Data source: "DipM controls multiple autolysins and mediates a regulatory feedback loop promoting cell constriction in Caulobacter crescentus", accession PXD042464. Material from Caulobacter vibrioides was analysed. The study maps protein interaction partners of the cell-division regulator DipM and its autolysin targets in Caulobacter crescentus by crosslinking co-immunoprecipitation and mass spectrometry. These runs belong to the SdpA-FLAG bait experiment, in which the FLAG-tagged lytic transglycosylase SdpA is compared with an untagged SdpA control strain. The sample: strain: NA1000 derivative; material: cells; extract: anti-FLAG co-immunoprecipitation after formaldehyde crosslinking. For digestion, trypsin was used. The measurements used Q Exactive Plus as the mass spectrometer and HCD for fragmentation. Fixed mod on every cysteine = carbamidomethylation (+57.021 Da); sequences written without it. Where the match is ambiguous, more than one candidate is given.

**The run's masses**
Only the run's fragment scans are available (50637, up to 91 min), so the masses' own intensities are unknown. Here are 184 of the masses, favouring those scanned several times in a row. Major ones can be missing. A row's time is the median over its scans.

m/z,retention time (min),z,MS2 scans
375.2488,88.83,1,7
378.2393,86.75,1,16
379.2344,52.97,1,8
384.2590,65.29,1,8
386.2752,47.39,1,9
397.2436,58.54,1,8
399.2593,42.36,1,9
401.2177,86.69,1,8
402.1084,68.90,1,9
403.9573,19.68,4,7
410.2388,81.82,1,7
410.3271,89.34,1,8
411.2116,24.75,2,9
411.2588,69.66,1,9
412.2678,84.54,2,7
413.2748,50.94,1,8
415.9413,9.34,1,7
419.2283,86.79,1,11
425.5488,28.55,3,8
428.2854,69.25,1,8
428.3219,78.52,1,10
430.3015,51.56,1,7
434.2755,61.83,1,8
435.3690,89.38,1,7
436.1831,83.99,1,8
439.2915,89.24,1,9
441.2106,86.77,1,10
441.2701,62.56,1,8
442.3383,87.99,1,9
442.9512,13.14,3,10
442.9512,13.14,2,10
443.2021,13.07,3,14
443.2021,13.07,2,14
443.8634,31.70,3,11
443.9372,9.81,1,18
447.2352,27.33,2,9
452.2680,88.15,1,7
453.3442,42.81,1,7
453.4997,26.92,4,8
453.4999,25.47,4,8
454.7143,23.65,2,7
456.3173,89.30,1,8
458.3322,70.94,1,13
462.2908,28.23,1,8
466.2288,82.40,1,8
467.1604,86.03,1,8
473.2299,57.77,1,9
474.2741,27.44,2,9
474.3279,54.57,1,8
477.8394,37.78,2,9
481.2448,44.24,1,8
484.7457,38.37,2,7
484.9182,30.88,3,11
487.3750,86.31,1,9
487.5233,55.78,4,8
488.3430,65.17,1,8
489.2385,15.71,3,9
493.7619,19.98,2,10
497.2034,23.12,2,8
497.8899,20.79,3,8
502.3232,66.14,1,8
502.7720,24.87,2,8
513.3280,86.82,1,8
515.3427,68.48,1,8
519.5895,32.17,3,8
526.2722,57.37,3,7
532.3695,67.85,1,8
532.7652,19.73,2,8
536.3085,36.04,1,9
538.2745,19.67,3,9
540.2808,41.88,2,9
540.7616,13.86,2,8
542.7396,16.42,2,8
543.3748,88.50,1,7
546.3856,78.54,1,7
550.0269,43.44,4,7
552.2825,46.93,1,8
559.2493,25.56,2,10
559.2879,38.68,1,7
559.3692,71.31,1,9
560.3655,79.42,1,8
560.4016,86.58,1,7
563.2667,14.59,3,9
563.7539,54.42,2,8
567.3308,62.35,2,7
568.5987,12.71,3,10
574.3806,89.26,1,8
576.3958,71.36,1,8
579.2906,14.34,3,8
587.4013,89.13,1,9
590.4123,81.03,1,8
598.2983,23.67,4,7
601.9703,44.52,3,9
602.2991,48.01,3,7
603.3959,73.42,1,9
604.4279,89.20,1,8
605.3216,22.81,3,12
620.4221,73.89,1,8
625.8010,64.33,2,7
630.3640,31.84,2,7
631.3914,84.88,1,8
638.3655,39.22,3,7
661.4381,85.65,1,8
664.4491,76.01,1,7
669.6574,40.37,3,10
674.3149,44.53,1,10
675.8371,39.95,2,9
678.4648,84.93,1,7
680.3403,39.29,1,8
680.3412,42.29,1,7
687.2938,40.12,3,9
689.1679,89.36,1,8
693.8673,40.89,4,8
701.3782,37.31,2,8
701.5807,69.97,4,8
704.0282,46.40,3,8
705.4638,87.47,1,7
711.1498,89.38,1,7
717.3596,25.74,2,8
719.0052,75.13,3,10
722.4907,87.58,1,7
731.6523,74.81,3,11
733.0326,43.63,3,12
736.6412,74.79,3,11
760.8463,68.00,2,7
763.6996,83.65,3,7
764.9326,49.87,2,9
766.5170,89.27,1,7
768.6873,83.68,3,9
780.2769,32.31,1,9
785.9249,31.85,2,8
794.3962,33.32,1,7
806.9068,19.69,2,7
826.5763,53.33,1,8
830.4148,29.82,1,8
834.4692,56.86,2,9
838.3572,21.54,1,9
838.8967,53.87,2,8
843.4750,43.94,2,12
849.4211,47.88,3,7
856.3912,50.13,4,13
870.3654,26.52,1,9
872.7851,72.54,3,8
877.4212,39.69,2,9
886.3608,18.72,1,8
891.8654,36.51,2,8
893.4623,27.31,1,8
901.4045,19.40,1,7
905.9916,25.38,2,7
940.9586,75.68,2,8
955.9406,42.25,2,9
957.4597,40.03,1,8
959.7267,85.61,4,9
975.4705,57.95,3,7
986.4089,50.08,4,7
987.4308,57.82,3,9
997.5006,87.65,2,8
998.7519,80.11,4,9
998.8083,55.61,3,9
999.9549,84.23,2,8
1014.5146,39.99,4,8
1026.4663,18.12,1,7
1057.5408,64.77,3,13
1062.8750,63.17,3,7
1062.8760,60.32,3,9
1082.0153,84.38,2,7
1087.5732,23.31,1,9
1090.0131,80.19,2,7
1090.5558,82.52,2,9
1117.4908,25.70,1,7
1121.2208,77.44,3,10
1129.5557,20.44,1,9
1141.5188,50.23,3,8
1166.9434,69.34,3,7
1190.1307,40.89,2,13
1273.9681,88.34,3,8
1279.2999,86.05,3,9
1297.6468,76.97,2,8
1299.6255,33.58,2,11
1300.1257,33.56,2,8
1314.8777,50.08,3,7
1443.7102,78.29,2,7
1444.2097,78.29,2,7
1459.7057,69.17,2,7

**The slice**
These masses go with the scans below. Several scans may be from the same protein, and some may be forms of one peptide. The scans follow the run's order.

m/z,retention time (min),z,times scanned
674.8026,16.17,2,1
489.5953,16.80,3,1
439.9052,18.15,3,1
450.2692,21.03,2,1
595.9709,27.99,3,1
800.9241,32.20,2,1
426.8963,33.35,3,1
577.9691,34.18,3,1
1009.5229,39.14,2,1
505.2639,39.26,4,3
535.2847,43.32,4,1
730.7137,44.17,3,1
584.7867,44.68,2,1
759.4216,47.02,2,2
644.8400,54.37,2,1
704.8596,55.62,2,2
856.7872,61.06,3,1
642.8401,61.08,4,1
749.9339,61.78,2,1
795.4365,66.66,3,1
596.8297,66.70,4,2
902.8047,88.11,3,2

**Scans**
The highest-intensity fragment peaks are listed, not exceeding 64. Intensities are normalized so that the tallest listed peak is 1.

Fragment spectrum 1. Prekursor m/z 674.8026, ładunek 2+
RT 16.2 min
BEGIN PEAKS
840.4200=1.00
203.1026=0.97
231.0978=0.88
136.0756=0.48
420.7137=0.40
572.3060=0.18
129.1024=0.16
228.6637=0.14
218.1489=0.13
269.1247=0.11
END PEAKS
Assignment: TEYDPGNPAADAK
Probability correct: 90%
Protein: Flagellar basal-body rod protein FlgC (flgC, A0A0H3C743)
Identified fragments: 129.1024 y1-H2O; 136.0756 Y immonium; 203.1026 a2; 218.1489 y2; 231.0978 b2; 269.1247 internal PGN; 420.7137 y9^2; 572.3060 y6; 840.4200 y9

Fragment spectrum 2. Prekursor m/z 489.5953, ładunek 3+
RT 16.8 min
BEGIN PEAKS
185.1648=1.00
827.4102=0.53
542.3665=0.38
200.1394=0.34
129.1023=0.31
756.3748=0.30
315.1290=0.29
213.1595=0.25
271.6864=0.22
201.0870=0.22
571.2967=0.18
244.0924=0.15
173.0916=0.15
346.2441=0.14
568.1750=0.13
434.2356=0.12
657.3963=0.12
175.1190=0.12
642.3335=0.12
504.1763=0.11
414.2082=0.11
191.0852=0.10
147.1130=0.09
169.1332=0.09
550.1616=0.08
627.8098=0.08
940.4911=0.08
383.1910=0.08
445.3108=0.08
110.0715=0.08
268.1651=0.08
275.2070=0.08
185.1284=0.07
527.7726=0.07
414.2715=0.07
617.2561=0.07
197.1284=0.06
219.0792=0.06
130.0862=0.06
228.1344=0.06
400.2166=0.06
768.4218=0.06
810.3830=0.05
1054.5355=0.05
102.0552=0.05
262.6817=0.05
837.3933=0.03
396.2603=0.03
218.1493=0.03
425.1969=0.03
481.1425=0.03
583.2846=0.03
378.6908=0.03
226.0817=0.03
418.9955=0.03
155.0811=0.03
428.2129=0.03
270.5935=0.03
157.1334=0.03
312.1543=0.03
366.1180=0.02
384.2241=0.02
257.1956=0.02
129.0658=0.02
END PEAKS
Assignment: VIAENIANAHSTAR
Probability correct: 99%
Protein: Flagellar basal-body rod protein FlgC (flgC, A0A0H3C743)
Identified fragments: 102.0552 E immonium; 110.0715 H immonium; 155.0811 internal TA-H2O; 157.1334 internal IA-CO; 173.0916 internal TA; 175.1190 y1; 185.1284 internal IA; 185.1648 a2; 200.1394 internal NI-CO; 201.0870 internal AE; 213.1595 b2; 226.0817 internal EN-H2O; 228.1344 internal NI; 244.0924 internal EN; 315.1290 internal AEN; 378.6908 y7^2; 414.2082 y8^2; 428.2129 internal IAEN; 434.2356 y4; 527.7726 y10^2; 571.2967 y5; 583.2846 y11-H2O^2; 627.8098 y12^2; 642.3335 y6; 756.3748 y7; 810.3830 y8-NH3; 827.4102 y8; 940.4911 y9; 1054.5355 y10
Another precursor seems to contribute: M(ox)AM(ox)DSLQDPVAKK/3 at m/z 489.24, with 147.1130 y1; 219.0792 b2; 275.2070 y2; 346.2441 y3; 366.1180 b3; 445.3108 y4; 481.1425 b4; 542.3665 y5; 568.1750 b5; 657.3963 y6

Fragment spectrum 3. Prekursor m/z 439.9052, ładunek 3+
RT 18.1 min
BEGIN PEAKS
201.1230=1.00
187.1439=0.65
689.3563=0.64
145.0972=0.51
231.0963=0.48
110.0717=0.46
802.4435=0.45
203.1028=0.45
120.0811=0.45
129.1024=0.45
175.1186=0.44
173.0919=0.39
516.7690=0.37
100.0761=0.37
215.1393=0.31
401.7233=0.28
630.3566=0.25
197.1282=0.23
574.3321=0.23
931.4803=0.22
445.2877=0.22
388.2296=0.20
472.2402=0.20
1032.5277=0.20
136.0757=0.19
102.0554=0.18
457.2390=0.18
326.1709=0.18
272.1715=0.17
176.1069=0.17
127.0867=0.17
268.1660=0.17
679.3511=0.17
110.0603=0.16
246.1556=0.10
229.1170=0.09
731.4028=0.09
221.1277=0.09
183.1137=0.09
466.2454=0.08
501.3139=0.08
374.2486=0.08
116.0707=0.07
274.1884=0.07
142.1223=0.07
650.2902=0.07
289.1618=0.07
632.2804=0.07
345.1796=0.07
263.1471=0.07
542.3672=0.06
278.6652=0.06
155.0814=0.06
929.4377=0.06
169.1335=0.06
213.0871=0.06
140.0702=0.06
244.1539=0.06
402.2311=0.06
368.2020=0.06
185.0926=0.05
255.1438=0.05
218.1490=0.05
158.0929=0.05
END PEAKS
Assignment: ATITEIDEAKAR
Probability correct: 99%
Protein: 3-hydroxybutyryl-CoA dehydratase (CCNA_00741, A0A0H3C6G7)
Identified fragments: 102.0554 E immonium; 145.0972 a2; 155.0814 b2-H2O; 158.0929 y1-NH3; 173.0919 b2; 175.1186 y1; 246.1556 y2; 268.1660 b3-H2O; 278.6652 y5-H2O^2; 345.1796 y6^2; 374.2486 y3; 401.7233 y7^2; 445.2877 y4; 457.2390 y8-H2O^2; 466.2454 y8^2; 516.7690 y9^2; 574.3321 y5; 689.3563 y6; 802.4435 y7; 931.4803 y8; 1032.5277 y9

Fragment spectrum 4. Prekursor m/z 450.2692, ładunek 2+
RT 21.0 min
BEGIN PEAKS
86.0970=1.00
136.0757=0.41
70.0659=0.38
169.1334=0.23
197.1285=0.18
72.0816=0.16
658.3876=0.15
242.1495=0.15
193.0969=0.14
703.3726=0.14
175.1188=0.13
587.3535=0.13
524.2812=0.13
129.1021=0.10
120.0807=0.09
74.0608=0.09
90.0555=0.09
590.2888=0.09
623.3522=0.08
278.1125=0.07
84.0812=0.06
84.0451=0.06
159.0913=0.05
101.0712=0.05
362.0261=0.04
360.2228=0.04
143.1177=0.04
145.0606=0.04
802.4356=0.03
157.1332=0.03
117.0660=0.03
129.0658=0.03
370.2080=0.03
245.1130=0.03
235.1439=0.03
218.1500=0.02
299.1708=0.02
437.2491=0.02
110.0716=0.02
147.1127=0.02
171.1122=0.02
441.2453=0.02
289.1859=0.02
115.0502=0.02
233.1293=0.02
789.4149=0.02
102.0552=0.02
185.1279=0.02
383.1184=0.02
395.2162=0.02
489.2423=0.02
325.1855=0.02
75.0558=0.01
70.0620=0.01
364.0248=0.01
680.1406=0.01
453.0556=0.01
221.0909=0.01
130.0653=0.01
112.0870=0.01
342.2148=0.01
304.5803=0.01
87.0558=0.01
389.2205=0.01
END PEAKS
Assignment: AGLAGAVAAAK
Probability correct: 99%
Protein: chorismate mutase (CCNA_02305, A0A0H3C8Q9)
Identified fragments: 72.0816 V immonium; 84.0812 K-NH3 immonium; 86.0970 L/I immonium; 101.0712 a2; 129.0658 b2; 129.1021 y1-H2O; 147.1127 y1; 218.1500 y2; 242.1495 b3; 289.1859 y3; 299.1708 internal GLAG; 342.2148 y4-H2O; 360.2228 y4; 370.2080 b5; 441.2453 b6; 587.3535 y7; 658.3876 y8
Another precursor seems to contribute: GGYVSYVR/2 at m/z 450.73, with 115.0502 b2; 175.1188 y1; 278.1125 b3; 437.2491 y3; 524.2812 y4; 623.3522 y5

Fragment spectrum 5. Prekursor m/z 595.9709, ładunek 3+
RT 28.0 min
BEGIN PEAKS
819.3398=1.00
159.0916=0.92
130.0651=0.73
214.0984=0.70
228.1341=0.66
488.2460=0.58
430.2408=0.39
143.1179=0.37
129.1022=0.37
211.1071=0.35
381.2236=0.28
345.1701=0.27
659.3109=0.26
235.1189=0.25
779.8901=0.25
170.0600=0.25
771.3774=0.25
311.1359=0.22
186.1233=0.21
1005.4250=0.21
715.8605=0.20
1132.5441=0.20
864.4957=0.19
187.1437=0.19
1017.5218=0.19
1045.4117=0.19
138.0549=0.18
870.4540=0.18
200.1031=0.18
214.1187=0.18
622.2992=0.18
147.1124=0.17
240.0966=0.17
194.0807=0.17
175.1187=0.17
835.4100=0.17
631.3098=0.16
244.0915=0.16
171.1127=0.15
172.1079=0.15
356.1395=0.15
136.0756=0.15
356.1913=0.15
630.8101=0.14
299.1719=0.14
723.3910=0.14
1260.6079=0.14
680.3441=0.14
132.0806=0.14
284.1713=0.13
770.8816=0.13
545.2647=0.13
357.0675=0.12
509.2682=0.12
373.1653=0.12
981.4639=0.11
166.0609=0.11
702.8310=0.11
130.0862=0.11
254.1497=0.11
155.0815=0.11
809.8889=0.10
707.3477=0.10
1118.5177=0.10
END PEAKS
Assignment: VQQAVQDFFGREPHK
Probability correct: 99%
Protein: Chaperone protein DnaK (dnaK, P20442)
Identified fragments: 129.1022 y1-H2O; 130.0862 y1-NH3; 147.1124 y1; 211.1071 b2-NH3; 228.1341 b2; 284.1713 y2; 299.1719 internal QAV; 356.1913 b3; 381.2236 y3; 509.2682 y8^2; 622.2992 y10-NH3^2; 630.8101 y10^2; 631.3098 y10^2 iso1; 680.3441 y11^2; 707.3477 y12-NH3^2; 715.8605 y12^2; 723.3910 y6; 770.8816 y13-H2O^2; 771.3774 y13-NH3^2; 779.8901 y13^2; 835.4100 y14-NH3^2; 870.4540 y7; 1017.5218 y8; 1132.5441 y9; 1260.6079 y10

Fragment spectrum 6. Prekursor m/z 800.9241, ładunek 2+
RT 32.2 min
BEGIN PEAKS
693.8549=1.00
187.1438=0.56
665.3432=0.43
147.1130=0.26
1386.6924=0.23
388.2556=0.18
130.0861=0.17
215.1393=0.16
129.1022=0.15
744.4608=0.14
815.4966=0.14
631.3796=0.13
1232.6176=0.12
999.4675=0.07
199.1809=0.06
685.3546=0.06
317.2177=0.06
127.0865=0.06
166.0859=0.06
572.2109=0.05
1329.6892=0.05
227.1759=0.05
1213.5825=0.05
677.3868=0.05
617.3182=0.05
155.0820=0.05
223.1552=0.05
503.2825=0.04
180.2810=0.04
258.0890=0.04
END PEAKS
Assignment: TIGPCEQALKDAGLK
Probability correct: 99%
Protein: Chaperone protein DnaK (dnaK, P20442)
Identified fragments: 127.0865 internal GP-CO; 129.1022 y1-H2O; 130.0861 y1-NH3; 147.1130 y1; 155.0820 internal GP; 187.1438 a2; 215.1393 b2; 258.0890 internal PC; 317.2177 y3; 388.2556 y4; 503.2825 y5; 631.3796 y6; 665.3432 y12^2; 693.8549 y13^2; 744.4608 y7; 815.4966 y8; 1213.5825 b11; 1232.6176 y11; 1329.6892 y12; 1386.6924 y13

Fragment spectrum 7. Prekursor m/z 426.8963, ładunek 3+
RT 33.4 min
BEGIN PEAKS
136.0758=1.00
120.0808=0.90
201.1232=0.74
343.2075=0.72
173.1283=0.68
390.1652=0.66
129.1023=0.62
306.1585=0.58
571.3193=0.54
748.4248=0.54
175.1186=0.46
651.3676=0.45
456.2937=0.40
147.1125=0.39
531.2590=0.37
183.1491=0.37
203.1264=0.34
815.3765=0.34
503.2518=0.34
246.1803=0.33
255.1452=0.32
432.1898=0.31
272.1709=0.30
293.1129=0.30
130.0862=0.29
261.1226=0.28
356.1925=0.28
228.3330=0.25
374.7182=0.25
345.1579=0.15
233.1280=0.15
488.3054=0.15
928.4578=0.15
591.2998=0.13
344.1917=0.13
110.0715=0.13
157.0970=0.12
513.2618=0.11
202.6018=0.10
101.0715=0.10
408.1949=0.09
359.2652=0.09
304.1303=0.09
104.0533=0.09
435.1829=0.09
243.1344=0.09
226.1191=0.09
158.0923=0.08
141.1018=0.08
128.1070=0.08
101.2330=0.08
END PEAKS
Assignment: DKGMVPYEIVK
Probability correct: 99%
Protein: Chaperone protein DnaK (dnaK, P20442)
Identified fragments: 104.0533 M immonium; 129.1023 y1-H2O; 130.0862 y1-NH3; 136.0758 Y immonium; 147.1125 y1; 226.1191 b2-H2O; 246.1803 y2; 359.2652 y3; 374.7182 y6^2; 390.1652 internal PYE; 432.1898 b4; 488.3054 y4; 503.2518 internal PYEI; 531.2590 b5; 651.3676 y5; 748.4248 y6

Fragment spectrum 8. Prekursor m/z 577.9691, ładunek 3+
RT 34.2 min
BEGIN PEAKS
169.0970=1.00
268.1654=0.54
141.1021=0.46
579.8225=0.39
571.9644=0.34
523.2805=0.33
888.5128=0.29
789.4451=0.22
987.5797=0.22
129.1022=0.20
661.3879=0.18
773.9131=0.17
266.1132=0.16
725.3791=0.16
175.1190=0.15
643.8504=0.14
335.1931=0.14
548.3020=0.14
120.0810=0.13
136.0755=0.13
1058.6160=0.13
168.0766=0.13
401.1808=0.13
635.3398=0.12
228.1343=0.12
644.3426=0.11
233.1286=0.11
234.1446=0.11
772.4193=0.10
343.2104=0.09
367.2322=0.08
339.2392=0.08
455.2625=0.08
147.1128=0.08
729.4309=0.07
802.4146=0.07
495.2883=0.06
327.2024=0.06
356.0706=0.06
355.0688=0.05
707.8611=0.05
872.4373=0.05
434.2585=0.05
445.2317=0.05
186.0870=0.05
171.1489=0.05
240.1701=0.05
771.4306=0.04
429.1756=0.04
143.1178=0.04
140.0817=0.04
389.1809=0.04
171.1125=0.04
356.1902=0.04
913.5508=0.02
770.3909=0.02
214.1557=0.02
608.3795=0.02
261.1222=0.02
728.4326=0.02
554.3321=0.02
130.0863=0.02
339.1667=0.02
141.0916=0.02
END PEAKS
Assignment: QGPYQLGVFGGREPAR
Probability correct: 99%
Protein: chorismate mutase (CCNA_02305, A0A0H3C8Q9)
Identified fragments: 120.0810 F immonium; 136.0755 Y immonium; 168.0766 b2-H2O; 175.1190 y1; 186.0870 b2; 266.1132 b3-NH3; 343.2104 y3; 389.1809 internal PYQ; 429.1756 b4-NH3; 445.2317 y8^2; 523.2805 y10^2; 571.9644 parent-H2O^3; 579.8225 y11^2; 635.3398 y12-NH3^2; 643.8504 y12^2; 725.3791 y13^2; 770.3909 b15-H2O^2; 773.9131 y14^2; 802.4146 y15^2; 872.4373 y8-NH3

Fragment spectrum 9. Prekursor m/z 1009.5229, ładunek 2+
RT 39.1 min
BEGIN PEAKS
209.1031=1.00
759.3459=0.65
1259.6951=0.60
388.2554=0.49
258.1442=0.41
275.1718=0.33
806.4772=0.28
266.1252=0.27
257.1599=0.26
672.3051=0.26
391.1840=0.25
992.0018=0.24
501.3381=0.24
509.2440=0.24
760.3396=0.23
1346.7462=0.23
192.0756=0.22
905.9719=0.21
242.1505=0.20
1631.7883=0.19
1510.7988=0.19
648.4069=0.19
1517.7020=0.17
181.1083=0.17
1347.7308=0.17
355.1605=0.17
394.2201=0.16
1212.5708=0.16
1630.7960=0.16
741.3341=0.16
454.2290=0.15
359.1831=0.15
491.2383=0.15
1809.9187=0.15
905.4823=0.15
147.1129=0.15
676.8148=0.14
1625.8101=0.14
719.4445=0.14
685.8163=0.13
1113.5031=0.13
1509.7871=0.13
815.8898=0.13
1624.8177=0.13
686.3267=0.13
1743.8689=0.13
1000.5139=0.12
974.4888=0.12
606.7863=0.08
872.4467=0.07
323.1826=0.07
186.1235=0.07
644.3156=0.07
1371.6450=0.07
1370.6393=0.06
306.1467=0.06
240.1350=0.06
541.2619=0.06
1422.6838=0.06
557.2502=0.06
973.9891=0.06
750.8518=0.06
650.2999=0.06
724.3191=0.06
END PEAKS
Assignment: AHGKDYSPQEVSAFILQK
Probability correct: 99%
Protein: Chaperone protein DnaK (dnaK, P20442)
Identified fragments: 147.1129 y1; 181.1083 a2; 186.1235 internal GK; 209.1031 b2; 242.1505 internal LQ; 257.1599 y2-H2O; 258.1442 y2-NH3; 266.1252 b3; 275.1718 y2; 306.1467 internal SAF; 323.1826 internal HGK; 355.1605 internal PQE; 388.2554 y3; 394.2201 b4; 454.2290 internal PQEV; 491.2383 b5-H2O; 501.3381 y4; 509.2440 b5; 541.2619 internal PQEVS; 557.2502 b10^2; 606.7863 b11^2; 644.3156 a6; 648.4069 y5; 650.2999 b12^2; 672.3051 b6; 676.8148 b13-H2O^2; 685.8163 b13^2; 719.4445 y6; 741.3341 b7-H2O; 750.8518 b14-NH3^2; 759.3459 b7; 806.4772 y7; 815.8898 b15^2; 872.4467 b16^2; 905.4823 y16^2; 973.9891 y17^2; 974.4888 y17^2 iso1; 1000.5139 parent-H2O^2; 1113.5031 b10; 1212.5708 b11; 1259.6951 y11; 1346.7462 y12; 1370.6393 b13; 1371.6450 b13 iso1; 1509.7871 y13; 1510.7988 y13 iso1; 1517.7020 b14; 1624.8177 y14; 1625.8101 y14 iso1; 1630.7960 b15; 1631.7883 b15 iso1; 1743.8689 b16; 1809.9187 y16

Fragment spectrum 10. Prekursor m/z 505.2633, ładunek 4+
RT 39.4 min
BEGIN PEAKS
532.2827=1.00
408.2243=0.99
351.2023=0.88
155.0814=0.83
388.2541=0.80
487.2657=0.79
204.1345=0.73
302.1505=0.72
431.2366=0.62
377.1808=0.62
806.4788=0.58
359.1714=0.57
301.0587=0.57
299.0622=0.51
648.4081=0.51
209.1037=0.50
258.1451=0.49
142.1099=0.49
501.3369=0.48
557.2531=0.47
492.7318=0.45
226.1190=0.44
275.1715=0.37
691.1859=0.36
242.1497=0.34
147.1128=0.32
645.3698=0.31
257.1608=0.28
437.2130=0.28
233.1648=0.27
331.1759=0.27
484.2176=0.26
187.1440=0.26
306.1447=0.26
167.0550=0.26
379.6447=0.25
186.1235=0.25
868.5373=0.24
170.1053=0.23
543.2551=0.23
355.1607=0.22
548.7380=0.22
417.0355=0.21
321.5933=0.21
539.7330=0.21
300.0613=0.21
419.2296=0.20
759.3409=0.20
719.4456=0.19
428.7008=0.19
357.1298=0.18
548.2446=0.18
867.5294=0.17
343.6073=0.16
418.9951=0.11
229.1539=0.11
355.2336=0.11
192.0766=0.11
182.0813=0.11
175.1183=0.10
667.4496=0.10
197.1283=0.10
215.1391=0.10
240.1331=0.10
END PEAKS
The same neutral mass as scan 9, at another charge and at about the same time. The peaks in common include scan 9's b10^2, y1, y2, y3, y4, y5, y6 and y7.
Assignment: AHGKDYSPQEVSAFILQK
Probability correct: 99%
Protein: Chaperone protein DnaK (dnaK, P20442)
Identified fragments: 147.1128 y1; 209.1037 b2; 257.1608 y2-H2O; 258.1451 y2-NH3; 275.1715 y2; 306.1447 internal SAF; 355.1607 internal PQE; 355.2336 internal ILQ; 388.2541 y3; 419.2296 internal SAFI; 428.7008 b8^2; 484.2176 b9-NH3^2; 492.7318 b9^2; 501.3369 y4; 548.2446 b10-H2O^2; 548.7380 b10-NH3^2; 557.2531 b10^2; 648.4081 y5; 719.4456 y6; 759.3409 b7; 806.4788 y7

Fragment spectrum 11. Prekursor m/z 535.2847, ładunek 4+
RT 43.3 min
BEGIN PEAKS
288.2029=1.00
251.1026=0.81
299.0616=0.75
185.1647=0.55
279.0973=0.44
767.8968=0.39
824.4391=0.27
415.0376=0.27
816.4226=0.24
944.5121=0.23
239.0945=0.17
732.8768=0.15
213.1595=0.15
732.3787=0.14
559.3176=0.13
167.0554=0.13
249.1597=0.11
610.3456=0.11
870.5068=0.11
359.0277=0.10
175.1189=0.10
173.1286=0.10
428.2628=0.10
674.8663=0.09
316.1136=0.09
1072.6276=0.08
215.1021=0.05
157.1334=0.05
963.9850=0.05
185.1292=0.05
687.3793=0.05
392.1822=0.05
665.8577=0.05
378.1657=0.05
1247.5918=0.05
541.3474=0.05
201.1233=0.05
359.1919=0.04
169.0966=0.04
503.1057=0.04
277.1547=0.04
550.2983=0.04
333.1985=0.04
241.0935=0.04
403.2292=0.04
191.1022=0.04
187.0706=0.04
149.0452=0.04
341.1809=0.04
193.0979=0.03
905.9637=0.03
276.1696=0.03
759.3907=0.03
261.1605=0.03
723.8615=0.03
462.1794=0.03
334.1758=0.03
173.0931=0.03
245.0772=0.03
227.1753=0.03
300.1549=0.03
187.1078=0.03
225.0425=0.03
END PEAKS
Assignment: IVDYLADEFKKEQGVDLR
Probability correct: 99%
Protein: Chaperone protein DnaK (dnaK, P20442)
Identified fragments: 157.1334 internal LA-CO; 175.1189 y1; 185.1292 internal LA; 185.1647 a2; 187.0706 internal AD; 187.1078 internal VD-CO; 213.1595 b2; 215.1021 internal VD; 245.0772 internal DE; 249.1597 internal YL-CO; 251.1026 internal DY-CO; 276.1696 internal FK; 277.1547 internal YL; 279.0973 internal DY; 288.2029 y2; 300.1549 internal LAD; 316.1136 internal ADE; 378.1657 internal VDY; 392.1822 internal DYL; 403.2292 y3; 559.3176 y5; 610.3456 y10^2; 665.8577 y11-H2O^2; 674.8663 y11^2; 687.3793 y6; 723.8615 y12-NH3^2; 732.3787 y12^2; 732.8768 y12^2 iso1; 759.3907 y13-NH3^2; 767.8968 y13^2; 816.4226 y7; 824.4391 y14^2; 905.9637 y15^2; 944.5121 y8

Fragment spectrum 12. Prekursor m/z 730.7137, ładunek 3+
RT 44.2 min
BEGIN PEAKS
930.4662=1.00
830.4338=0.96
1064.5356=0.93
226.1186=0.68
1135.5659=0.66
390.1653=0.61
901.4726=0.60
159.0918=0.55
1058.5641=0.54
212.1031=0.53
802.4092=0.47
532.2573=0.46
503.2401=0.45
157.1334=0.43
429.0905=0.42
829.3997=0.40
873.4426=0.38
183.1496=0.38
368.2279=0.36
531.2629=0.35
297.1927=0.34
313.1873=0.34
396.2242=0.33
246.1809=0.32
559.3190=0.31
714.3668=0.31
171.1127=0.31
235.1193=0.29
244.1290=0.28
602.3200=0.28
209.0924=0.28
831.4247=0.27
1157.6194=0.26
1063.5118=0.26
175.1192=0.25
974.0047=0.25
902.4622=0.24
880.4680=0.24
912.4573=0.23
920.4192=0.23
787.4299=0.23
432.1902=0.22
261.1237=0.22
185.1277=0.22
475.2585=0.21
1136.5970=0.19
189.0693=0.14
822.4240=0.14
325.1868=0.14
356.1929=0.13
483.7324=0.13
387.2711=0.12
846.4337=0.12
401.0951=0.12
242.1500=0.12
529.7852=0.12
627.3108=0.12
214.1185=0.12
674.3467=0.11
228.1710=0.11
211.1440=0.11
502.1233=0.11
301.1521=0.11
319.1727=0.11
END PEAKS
Relative to scan 7, the neutral mass is about 911.45 Da heavier. Shared peaks include scan 7's b4, b5 and y2. Moved by the same mass, divided by the ion's charge: scan 7's y1 to 1058.5641 (y10 here), y6^2 to 830.4338 (y15^2 here).
Assignment: DKGMVPYEIVKGPTGDAWVK
Probability correct: 99%
Protein: Chaperone protein DnaK (dnaK, P20442)
Identified fragments: 159.0918 W immonium; 226.1186 b2-H2O; 228.1710 y2-H2O; 244.1290 b2; 246.1809 y2; 301.1521 b3; 390.1653 internal PYE; 432.1902 b4; 529.7852 y10^2; 531.2629 b5; 602.3200 internal PYEIV; 830.4338 y15^2; 873.4426 y8; 912.4573 y9-H2O; 920.4192 b8; 930.4662 y9; 974.0047 y18^2; 1058.5641 y10; 1157.6194 y11
Another precursor seems to contribute: GGPLAYVQDGDVIR/2 at m/z 730.38, with 175.1192 y1; 212.1031 b3; 325.1868 b4; 387.2711 y3; 396.2242 b5; 559.3190 y5; 674.3467 y6; 802.4092 y7; 901.4726 y8; 1064.5356 y9; 1135.5659 y10

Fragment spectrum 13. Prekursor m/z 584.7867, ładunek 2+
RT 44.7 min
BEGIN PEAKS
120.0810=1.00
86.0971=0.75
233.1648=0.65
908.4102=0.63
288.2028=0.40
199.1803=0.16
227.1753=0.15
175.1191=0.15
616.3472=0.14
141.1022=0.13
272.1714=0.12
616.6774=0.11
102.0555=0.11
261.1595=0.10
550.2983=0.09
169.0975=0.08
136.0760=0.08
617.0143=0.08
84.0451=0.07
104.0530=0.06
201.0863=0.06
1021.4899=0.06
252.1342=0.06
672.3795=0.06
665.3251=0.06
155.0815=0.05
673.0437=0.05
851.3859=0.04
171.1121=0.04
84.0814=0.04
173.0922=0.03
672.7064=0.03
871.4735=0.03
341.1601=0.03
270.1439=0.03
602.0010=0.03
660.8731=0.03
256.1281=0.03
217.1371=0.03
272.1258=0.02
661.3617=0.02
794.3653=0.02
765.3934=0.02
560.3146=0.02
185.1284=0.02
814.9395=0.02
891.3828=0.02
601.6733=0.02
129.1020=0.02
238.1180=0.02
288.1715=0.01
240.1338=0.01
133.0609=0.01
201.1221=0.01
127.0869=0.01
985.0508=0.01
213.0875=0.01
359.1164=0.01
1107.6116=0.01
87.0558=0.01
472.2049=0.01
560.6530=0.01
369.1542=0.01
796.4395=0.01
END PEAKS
Assignment: FLGGEDFDLR
Probability correct: 99%
Protein: Chaperone protein DnaK (dnaK, P20442)
Identified fragments: 84.0451 E-H2O immonium; 86.0971 L/I immonium; 102.0555 E immonium; 120.0810 F immonium; 171.1121 internal LG; 175.1191 y1; 233.1648 a2; 261.1595 b2; 288.2028 y2; 359.1164 internal GGED; 550.2983 y4; 665.3251 y5; 794.3653 y6; 851.3859 y7; 891.3828 y8-NH3; 908.4102 y8; 1021.4899 y9

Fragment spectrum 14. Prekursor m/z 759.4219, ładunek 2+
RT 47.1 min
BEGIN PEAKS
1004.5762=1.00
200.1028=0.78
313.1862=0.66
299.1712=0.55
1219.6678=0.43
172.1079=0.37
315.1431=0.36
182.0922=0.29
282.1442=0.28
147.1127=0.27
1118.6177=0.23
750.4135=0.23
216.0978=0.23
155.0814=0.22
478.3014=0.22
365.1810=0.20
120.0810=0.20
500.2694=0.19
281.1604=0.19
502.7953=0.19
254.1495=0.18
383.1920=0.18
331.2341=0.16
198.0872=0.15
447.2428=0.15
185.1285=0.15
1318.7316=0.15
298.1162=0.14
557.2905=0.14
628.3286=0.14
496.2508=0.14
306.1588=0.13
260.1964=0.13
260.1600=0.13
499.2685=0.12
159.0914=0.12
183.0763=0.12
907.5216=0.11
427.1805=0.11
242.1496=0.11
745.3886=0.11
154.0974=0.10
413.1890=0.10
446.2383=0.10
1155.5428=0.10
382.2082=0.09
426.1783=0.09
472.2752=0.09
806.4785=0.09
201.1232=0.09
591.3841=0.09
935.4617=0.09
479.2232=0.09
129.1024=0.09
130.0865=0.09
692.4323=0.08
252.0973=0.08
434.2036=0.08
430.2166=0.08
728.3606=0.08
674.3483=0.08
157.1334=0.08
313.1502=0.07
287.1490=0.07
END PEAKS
Assignment: QAVTNPTNTLFAIK
Probability correct: 99%
Protein: Chaperone protein DnaK (dnaK, P20442)
Identified fragments: 120.0810 F immonium; 129.1024 y1-H2O; 130.0865 y1-NH3; 147.1127 y1; 157.1334 internal AI-CO; 172.1079 a2; 182.0922 b2-H2O; 183.0763 b2-NH3; 185.1285 internal AI; 198.0872 internal TN-H2O; 200.1028 b2; 201.1232 internal VT; 216.0978 internal TN; 260.1964 y2; 281.1604 b3-H2O; 282.1442 b3-NH3; 299.1712 b3; 313.1502 internal TNP; 331.2341 y3; 382.2082 b4-H2O; 383.1920 b4-NH3; 478.3014 y4; 496.2508 b5-H2O; 502.7953 y9^2; 591.3841 y5; 674.3483 internal PTNTLF; 692.4323 y6; 750.4135 parent-H2O^2; 806.4785 y7; 907.5216 y8; 1004.5762 y9; 1118.6177 y10; 1219.6678 y11; 1318.7316 y12

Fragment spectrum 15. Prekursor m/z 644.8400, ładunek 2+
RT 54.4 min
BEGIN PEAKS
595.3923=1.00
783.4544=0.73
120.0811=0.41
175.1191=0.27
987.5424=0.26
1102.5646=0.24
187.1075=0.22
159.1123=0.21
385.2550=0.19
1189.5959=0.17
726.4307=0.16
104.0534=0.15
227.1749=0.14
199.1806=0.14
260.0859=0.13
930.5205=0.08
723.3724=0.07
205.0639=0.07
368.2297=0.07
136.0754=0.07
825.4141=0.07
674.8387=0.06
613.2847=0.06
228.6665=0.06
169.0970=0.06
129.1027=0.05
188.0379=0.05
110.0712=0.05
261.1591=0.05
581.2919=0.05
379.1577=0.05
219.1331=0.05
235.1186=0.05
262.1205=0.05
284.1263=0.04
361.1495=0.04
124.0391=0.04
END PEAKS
Assignment: VSDGFGMPLPIR
Probability correct: 99%
Protein: Uncharacterized protein (CCNA_00263, A0A0H3C6D7)
Identified fragments: 104.0534 M immonium; 120.0811 F immonium; 159.1123 a2; 169.0970 b2-H2O; 175.1191 y1; 187.1075 b2; 260.0859 internal SDG; 262.1205 internal GFG; 284.1263 b3-H2O; 368.2297 y3-NH3; 385.2550 y3; 595.3923 y5; 726.4307 y6; 783.4544 y7; 930.5205 y8; 987.5424 y9; 1102.5646 y10; 1189.5959 y11

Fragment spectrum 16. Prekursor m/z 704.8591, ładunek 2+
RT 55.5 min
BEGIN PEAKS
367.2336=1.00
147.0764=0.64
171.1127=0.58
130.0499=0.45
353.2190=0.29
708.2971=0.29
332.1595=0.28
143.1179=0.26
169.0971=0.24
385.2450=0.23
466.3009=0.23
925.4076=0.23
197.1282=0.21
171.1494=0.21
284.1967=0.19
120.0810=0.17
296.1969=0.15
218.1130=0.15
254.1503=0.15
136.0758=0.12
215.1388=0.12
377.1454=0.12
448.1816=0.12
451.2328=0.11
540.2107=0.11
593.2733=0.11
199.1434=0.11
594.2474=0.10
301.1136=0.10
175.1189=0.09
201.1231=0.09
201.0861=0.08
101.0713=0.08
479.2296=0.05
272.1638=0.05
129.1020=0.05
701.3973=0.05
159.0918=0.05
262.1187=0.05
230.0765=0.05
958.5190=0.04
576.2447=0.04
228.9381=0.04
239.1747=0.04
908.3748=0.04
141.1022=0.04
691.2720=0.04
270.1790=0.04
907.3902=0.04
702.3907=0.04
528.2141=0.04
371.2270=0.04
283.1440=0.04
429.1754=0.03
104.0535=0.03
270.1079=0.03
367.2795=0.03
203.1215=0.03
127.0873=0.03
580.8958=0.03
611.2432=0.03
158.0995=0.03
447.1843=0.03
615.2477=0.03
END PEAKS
Assignment: AVITVPAYFNDAQ
Probability correct: 99%
Protein: Chaperone protein DnaK (dnaK, P20442)
Identified fragments: 101.0713 Q immonium; 120.0810 F immonium; 130.0499 y1-NH3; 136.0758 Y immonium; 141.1022 internal PA-CO; 143.1179 a2; 147.0764 y1; 169.0971 internal PA; 171.1127 b2; 197.1282 internal VP; 201.0861 y2-NH3; 201.1231 internal TV; 215.1388 internal IT; 218.1130 y2; 230.0765 internal ND; 262.1187 internal FN; 284.1967 b3; 301.1136 internal NDA; 332.1595 internal PAY; 367.2336 b4-H2O; 377.1454 internal FND; 385.2450 b4; 429.1754 y4-H2O; 447.1843 y4; 448.1816 internal FNDA; 466.3009 b5-H2O; 479.2296 internal PAYF; 540.2107 internal YFND; 576.2447 y5-H2O; 593.2733 internal PAYFN; 594.2474 y5; 708.2971 internal PAYFND; 907.3902 y8-H2O; 908.3748 y8-NH3; 925.4076 y8

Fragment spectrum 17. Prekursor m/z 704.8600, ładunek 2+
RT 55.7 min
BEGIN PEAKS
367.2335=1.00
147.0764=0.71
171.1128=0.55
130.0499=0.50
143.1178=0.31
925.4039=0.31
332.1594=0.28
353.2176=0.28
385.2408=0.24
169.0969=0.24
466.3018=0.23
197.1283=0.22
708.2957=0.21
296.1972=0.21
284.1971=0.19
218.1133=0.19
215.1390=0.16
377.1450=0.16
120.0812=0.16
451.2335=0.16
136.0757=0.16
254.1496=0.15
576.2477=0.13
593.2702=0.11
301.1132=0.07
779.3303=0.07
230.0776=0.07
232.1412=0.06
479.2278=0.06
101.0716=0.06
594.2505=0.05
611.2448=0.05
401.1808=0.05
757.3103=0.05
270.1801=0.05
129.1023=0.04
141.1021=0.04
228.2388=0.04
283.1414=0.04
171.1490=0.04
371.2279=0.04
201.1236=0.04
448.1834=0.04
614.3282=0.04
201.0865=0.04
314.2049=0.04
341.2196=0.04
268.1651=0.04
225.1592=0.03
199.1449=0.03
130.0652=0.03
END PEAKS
Same precursor as scan 16 and at about the same time. Recurring here: scan 16's b2, b3, b4, y1, y2, y5 and y8.
Assignment: AVITVPAYFNDAQ
Probability correct: 99%
Protein: Chaperone protein DnaK (dnaK, P20442)
Identified fragments: 101.0716 Q immonium; 120.0812 F immonium; 130.0499 y1-NH3; 136.0757 Y immonium; 141.1021 internal PA-CO; 143.1178 a2; 147.0764 y1; 169.0969 internal PA; 171.1128 b2; 197.1283 internal VP; 201.0865 y2-NH3; 201.1236 internal TV; 215.1390 internal IT; 218.1133 y2; 230.0776 internal ND; 268.1651 internal VPA; 284.1971 b3; 296.1972 internal VIT-H2O; 301.1132 internal NDA; 314.2049 internal VIT; 332.1594 internal PAY; 367.2335 b4-H2O; 377.1450 internal FND; 385.2408 b4; 448.1834 internal FNDA; 466.3018 b5-H2O; 479.2278 internal PAYF; 593.2702 internal PAYFN; 594.2505 y5; 708.2957 internal PAYFND; 757.3103 y6; 925.4039 y8

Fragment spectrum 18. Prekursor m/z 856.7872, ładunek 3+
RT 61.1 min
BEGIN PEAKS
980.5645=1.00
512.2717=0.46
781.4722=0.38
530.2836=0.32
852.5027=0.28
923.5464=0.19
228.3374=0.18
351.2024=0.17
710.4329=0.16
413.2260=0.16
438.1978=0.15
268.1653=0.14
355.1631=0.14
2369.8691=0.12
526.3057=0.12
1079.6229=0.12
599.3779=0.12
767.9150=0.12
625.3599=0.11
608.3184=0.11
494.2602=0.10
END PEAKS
Assignment: DKGDLVFTASPQETVGAAAALLHTR
Probability correct: 90%
Protein: CBS domain containing protein (CCNA_02709, A0A0H3CBA0)
Identified fragments: 355.1631 internal PQE; 413.2260 y3; 526.3057 y4; 710.4329 y6; 767.9150 y15^2; 781.4722 y7; 852.5027 y8; 923.5464 y9; 980.5645 y10; 1079.6229 y11

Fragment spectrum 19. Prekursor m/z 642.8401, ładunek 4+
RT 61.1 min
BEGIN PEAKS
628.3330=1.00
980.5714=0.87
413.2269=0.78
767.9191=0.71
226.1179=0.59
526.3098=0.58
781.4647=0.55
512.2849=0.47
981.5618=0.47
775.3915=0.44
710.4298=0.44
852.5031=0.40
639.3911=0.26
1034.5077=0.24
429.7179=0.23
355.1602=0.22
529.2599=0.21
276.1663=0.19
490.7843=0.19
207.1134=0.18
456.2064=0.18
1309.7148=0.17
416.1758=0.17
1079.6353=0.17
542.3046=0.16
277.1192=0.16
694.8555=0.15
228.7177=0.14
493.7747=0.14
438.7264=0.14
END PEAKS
Same neutral mass as scan 18, at another charge and at about the same time. Shared peaks include scan 18's y3, y4, y6, y7, y8, y10, y11 and y15^2.
Assignment: DKGDLVFTASPQETVGAAAALLHTR
Probability correct: 99%
Protein: CBS domain containing protein (CCNA_02709, A0A0H3CBA0)
Identified fragments: 207.1134 y3^2; 226.1179 b2-H2O; 276.1663 y2; 355.1602 internal PQE; 413.2269 y3; 416.1758 b4; 429.7179 b8-H2O^2; 438.7264 b8^2; 456.2064 internal PQET; 490.7843 y10^2; 512.2849 y15^3; 526.3098 y4; 529.2599 b5; 628.3330 b6; 639.3911 y5; 710.4298 y6; 767.9191 y15^2; 775.3915 b7; 781.4647 y7; 852.5031 y8; 980.5714 y10; 1034.5077 b10; 1079.6353 y11; 1309.7148 y13

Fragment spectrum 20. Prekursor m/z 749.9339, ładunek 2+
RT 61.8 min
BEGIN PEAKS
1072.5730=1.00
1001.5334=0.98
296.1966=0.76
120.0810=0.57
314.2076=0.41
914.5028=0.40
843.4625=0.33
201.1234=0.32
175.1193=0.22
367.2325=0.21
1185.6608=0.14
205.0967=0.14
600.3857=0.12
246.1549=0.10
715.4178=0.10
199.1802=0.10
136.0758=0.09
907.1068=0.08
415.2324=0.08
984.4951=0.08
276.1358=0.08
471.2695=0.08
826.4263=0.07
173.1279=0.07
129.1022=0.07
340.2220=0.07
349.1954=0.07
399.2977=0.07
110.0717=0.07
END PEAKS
Assignment: LSLLASAQDALAVAR
Probability correct: 99%
Protein: chorismate mutase (CCNA_02305, A0A0H3C8Q9)
Identified fragments: 173.1279 a2; 175.1193 y1; 201.1234 b2; 246.1549 y2; 296.1966 b3-H2O; 314.2076 b3; 600.3857 y6; 715.4178 y7; 826.4263 y8-NH3; 843.4625 y8; 914.5028 y9; 984.4951 y10-NH3; 1001.5334 y10; 1072.5730 y11; 1185.6608 y12

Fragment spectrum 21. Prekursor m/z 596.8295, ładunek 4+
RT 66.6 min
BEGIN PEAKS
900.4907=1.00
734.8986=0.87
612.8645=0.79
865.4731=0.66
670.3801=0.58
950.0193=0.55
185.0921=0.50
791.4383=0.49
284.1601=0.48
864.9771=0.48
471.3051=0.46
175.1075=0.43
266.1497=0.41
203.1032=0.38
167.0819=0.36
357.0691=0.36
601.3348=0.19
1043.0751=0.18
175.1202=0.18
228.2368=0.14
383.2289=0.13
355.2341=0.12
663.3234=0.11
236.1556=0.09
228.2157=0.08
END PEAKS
Assignment: TTPSVVAFLEDGERLIGQPAKR
Probability correct: 99%
Protein: Chaperone protein DnaK (dnaK, P20442)
Identified fragments: 175.1075 a2; 175.1202 y1; 185.0921 b2-H2O; 203.1032 b2; 236.1556 y4^2; 266.1497 internal PSV-H2O; 284.1601 internal PSV; 383.2289 internal PSVV; 471.3051 y4; 601.3348 internal PSVVAF; 612.8645 y11^2; 670.3801 y12^2; 734.8986 y13^2; 791.4383 y14^2; 864.9771 b16^2; 865.4731 b16^2 iso1; 900.4907 y16^2; 950.0193 y17^2; 1043.0751 y19^2

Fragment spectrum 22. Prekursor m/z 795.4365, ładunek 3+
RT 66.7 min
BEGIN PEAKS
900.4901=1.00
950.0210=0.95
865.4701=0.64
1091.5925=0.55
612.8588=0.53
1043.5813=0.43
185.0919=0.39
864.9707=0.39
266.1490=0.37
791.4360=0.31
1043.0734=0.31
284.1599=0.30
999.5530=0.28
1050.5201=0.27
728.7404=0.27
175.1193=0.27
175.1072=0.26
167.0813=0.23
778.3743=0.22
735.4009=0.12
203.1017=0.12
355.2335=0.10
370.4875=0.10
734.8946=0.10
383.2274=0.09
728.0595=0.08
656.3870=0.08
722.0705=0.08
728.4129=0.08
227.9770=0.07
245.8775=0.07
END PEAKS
The same neutral mass as scan 21, in a different charge state and at about the same time. Shared peaks include that scan's b2, y1, y11^2, y13^2, y14^2, y16^2, y17^2 and y19^2.
Assignment: TTPSVVAFLEDGERLIGQPAKR
Probability correct: 90%
Protein: Chaperone protein DnaK (dnaK, P20442)
Identified fragments: 175.1072 a2; 175.1193 y1; 185.0919 b2-H2O; 203.1017 b2; 266.1490 internal PSV-H2O; 284.1599 internal PSV; 383.2274 internal PSVV; 612.8588 y11^2; 656.3870 y6; 734.8946 y13^2; 735.4009 y13^2 iso1; 791.4360 y14^2; 900.4901 y16^2; 950.0210 y17^2; 999.5530 y18^2; 1043.0734 y19^2; 1043.5813 y19^2 iso1; 1091.5925 y20^2

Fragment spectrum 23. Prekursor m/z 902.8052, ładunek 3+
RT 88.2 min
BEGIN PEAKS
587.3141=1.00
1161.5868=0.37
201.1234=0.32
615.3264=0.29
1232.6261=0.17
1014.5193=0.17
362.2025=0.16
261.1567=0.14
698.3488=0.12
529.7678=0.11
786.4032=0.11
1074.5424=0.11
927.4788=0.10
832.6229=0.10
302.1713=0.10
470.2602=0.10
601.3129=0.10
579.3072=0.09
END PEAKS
Assignment: TVTPTTAVTDAVAFVAFLDAQPQTNK
Probability correct: 90%
Protein: Carboxymethylenebutenolidase (CCNA_02443, A0A0H3C9S8)
Identified fragments: 201.1234 b2; 261.1567 y2; 302.1713 b3; 362.2025 y3; 470.2602 internal PTTAV; 587.3141 y5; 601.3129 b6; 698.3488 y6-NH3; 786.4032 y7; 1014.5193 y9; 1161.5868 y10; 1232.6261 y11

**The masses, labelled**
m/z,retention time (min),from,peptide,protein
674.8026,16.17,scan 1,TEYDPGNPAADAK,flgC
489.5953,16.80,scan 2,VIAENIANAHSTAR,flgC
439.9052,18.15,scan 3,ATITEIDEAKAR,3-hydroxybutyryl-CoA dehydratase (A0A0H3C6G7)
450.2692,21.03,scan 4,AGLAGAVAAAK,chorismate mutase (A0A0H3C8Q9)
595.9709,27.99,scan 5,VQQAVQDFFGREPHK,dnaK
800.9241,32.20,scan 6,TIGPCEQALKDAGLK,dnaK
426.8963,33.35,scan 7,DKGMVPYEIVK,dnaK
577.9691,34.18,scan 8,QGPYQLGVFGGREPAR,chorismate mutase (A0A0H3C8Q9)
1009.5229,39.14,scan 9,AHGKDYSPQEVSAFILQK,dnaK
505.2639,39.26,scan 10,AHGKDYSPQEVSAFILQK,dnaK
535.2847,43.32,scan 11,IVDYLADEFKKEQGVDLR,dnaK
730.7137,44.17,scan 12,DKGMVPYEIVKGPTGDAWVK,dnaK
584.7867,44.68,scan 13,FLGGEDFDLR,dnaK
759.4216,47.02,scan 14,QAVTNPTNTLFAIK,dnaK
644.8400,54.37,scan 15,VSDGFGMPLPIR,Uncharacterized protein (A0A0H3C6D7)
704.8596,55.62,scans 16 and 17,AVITVPAYFNDAQ,dnaK
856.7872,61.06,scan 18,DKGDLVFTASPQETVGAAAALLHTR,CBS domain containing protein (A0A0H3CBA0)
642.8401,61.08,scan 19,DKGDLVFTASPQETVGAAAALLHTR,CBS domain containing protein (A0A0H3CBA0)
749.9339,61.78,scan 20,LSLLASAQDALAVAR,chorismate mutase (A0A0H3C8Q9)
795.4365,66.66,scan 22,TTPSVVAFLEDGERLIGQPAKR,dnaK
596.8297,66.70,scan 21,TTPSVVAFLEDGERLIGQPAKR,dnaK
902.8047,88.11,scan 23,TVTPTTAVTDAVAFVAFLDAQPQTNK,Carboxymethylenebutenolidase (A0A0H3C9S8)

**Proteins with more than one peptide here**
- Scans 1 and 2: 2 peptides of Flagellar basal-body rod protein FlgC (flgC, A0A0H3C743). These scans cover residues 28-41 and 80-92 of its 139 residues.
- Scans 4, 8 and 20: 3 peptides of chorismate mutase (CCNA_02305, A0A0H3C8Q9). These scans cover residues 34-44, 94-109 and 124-138 of its 266 residues.
- Scans 5, 6, 7, 9, 10, 11, 12, 13, 14, 16, 17, 21 and 22: 10 peptides of Chaperone protein DnaK (dnaK, P20442). These scans cover residues 35-70, 85-122, 138-150, 221-248, 311-325 and 344-358 of its 631 residues.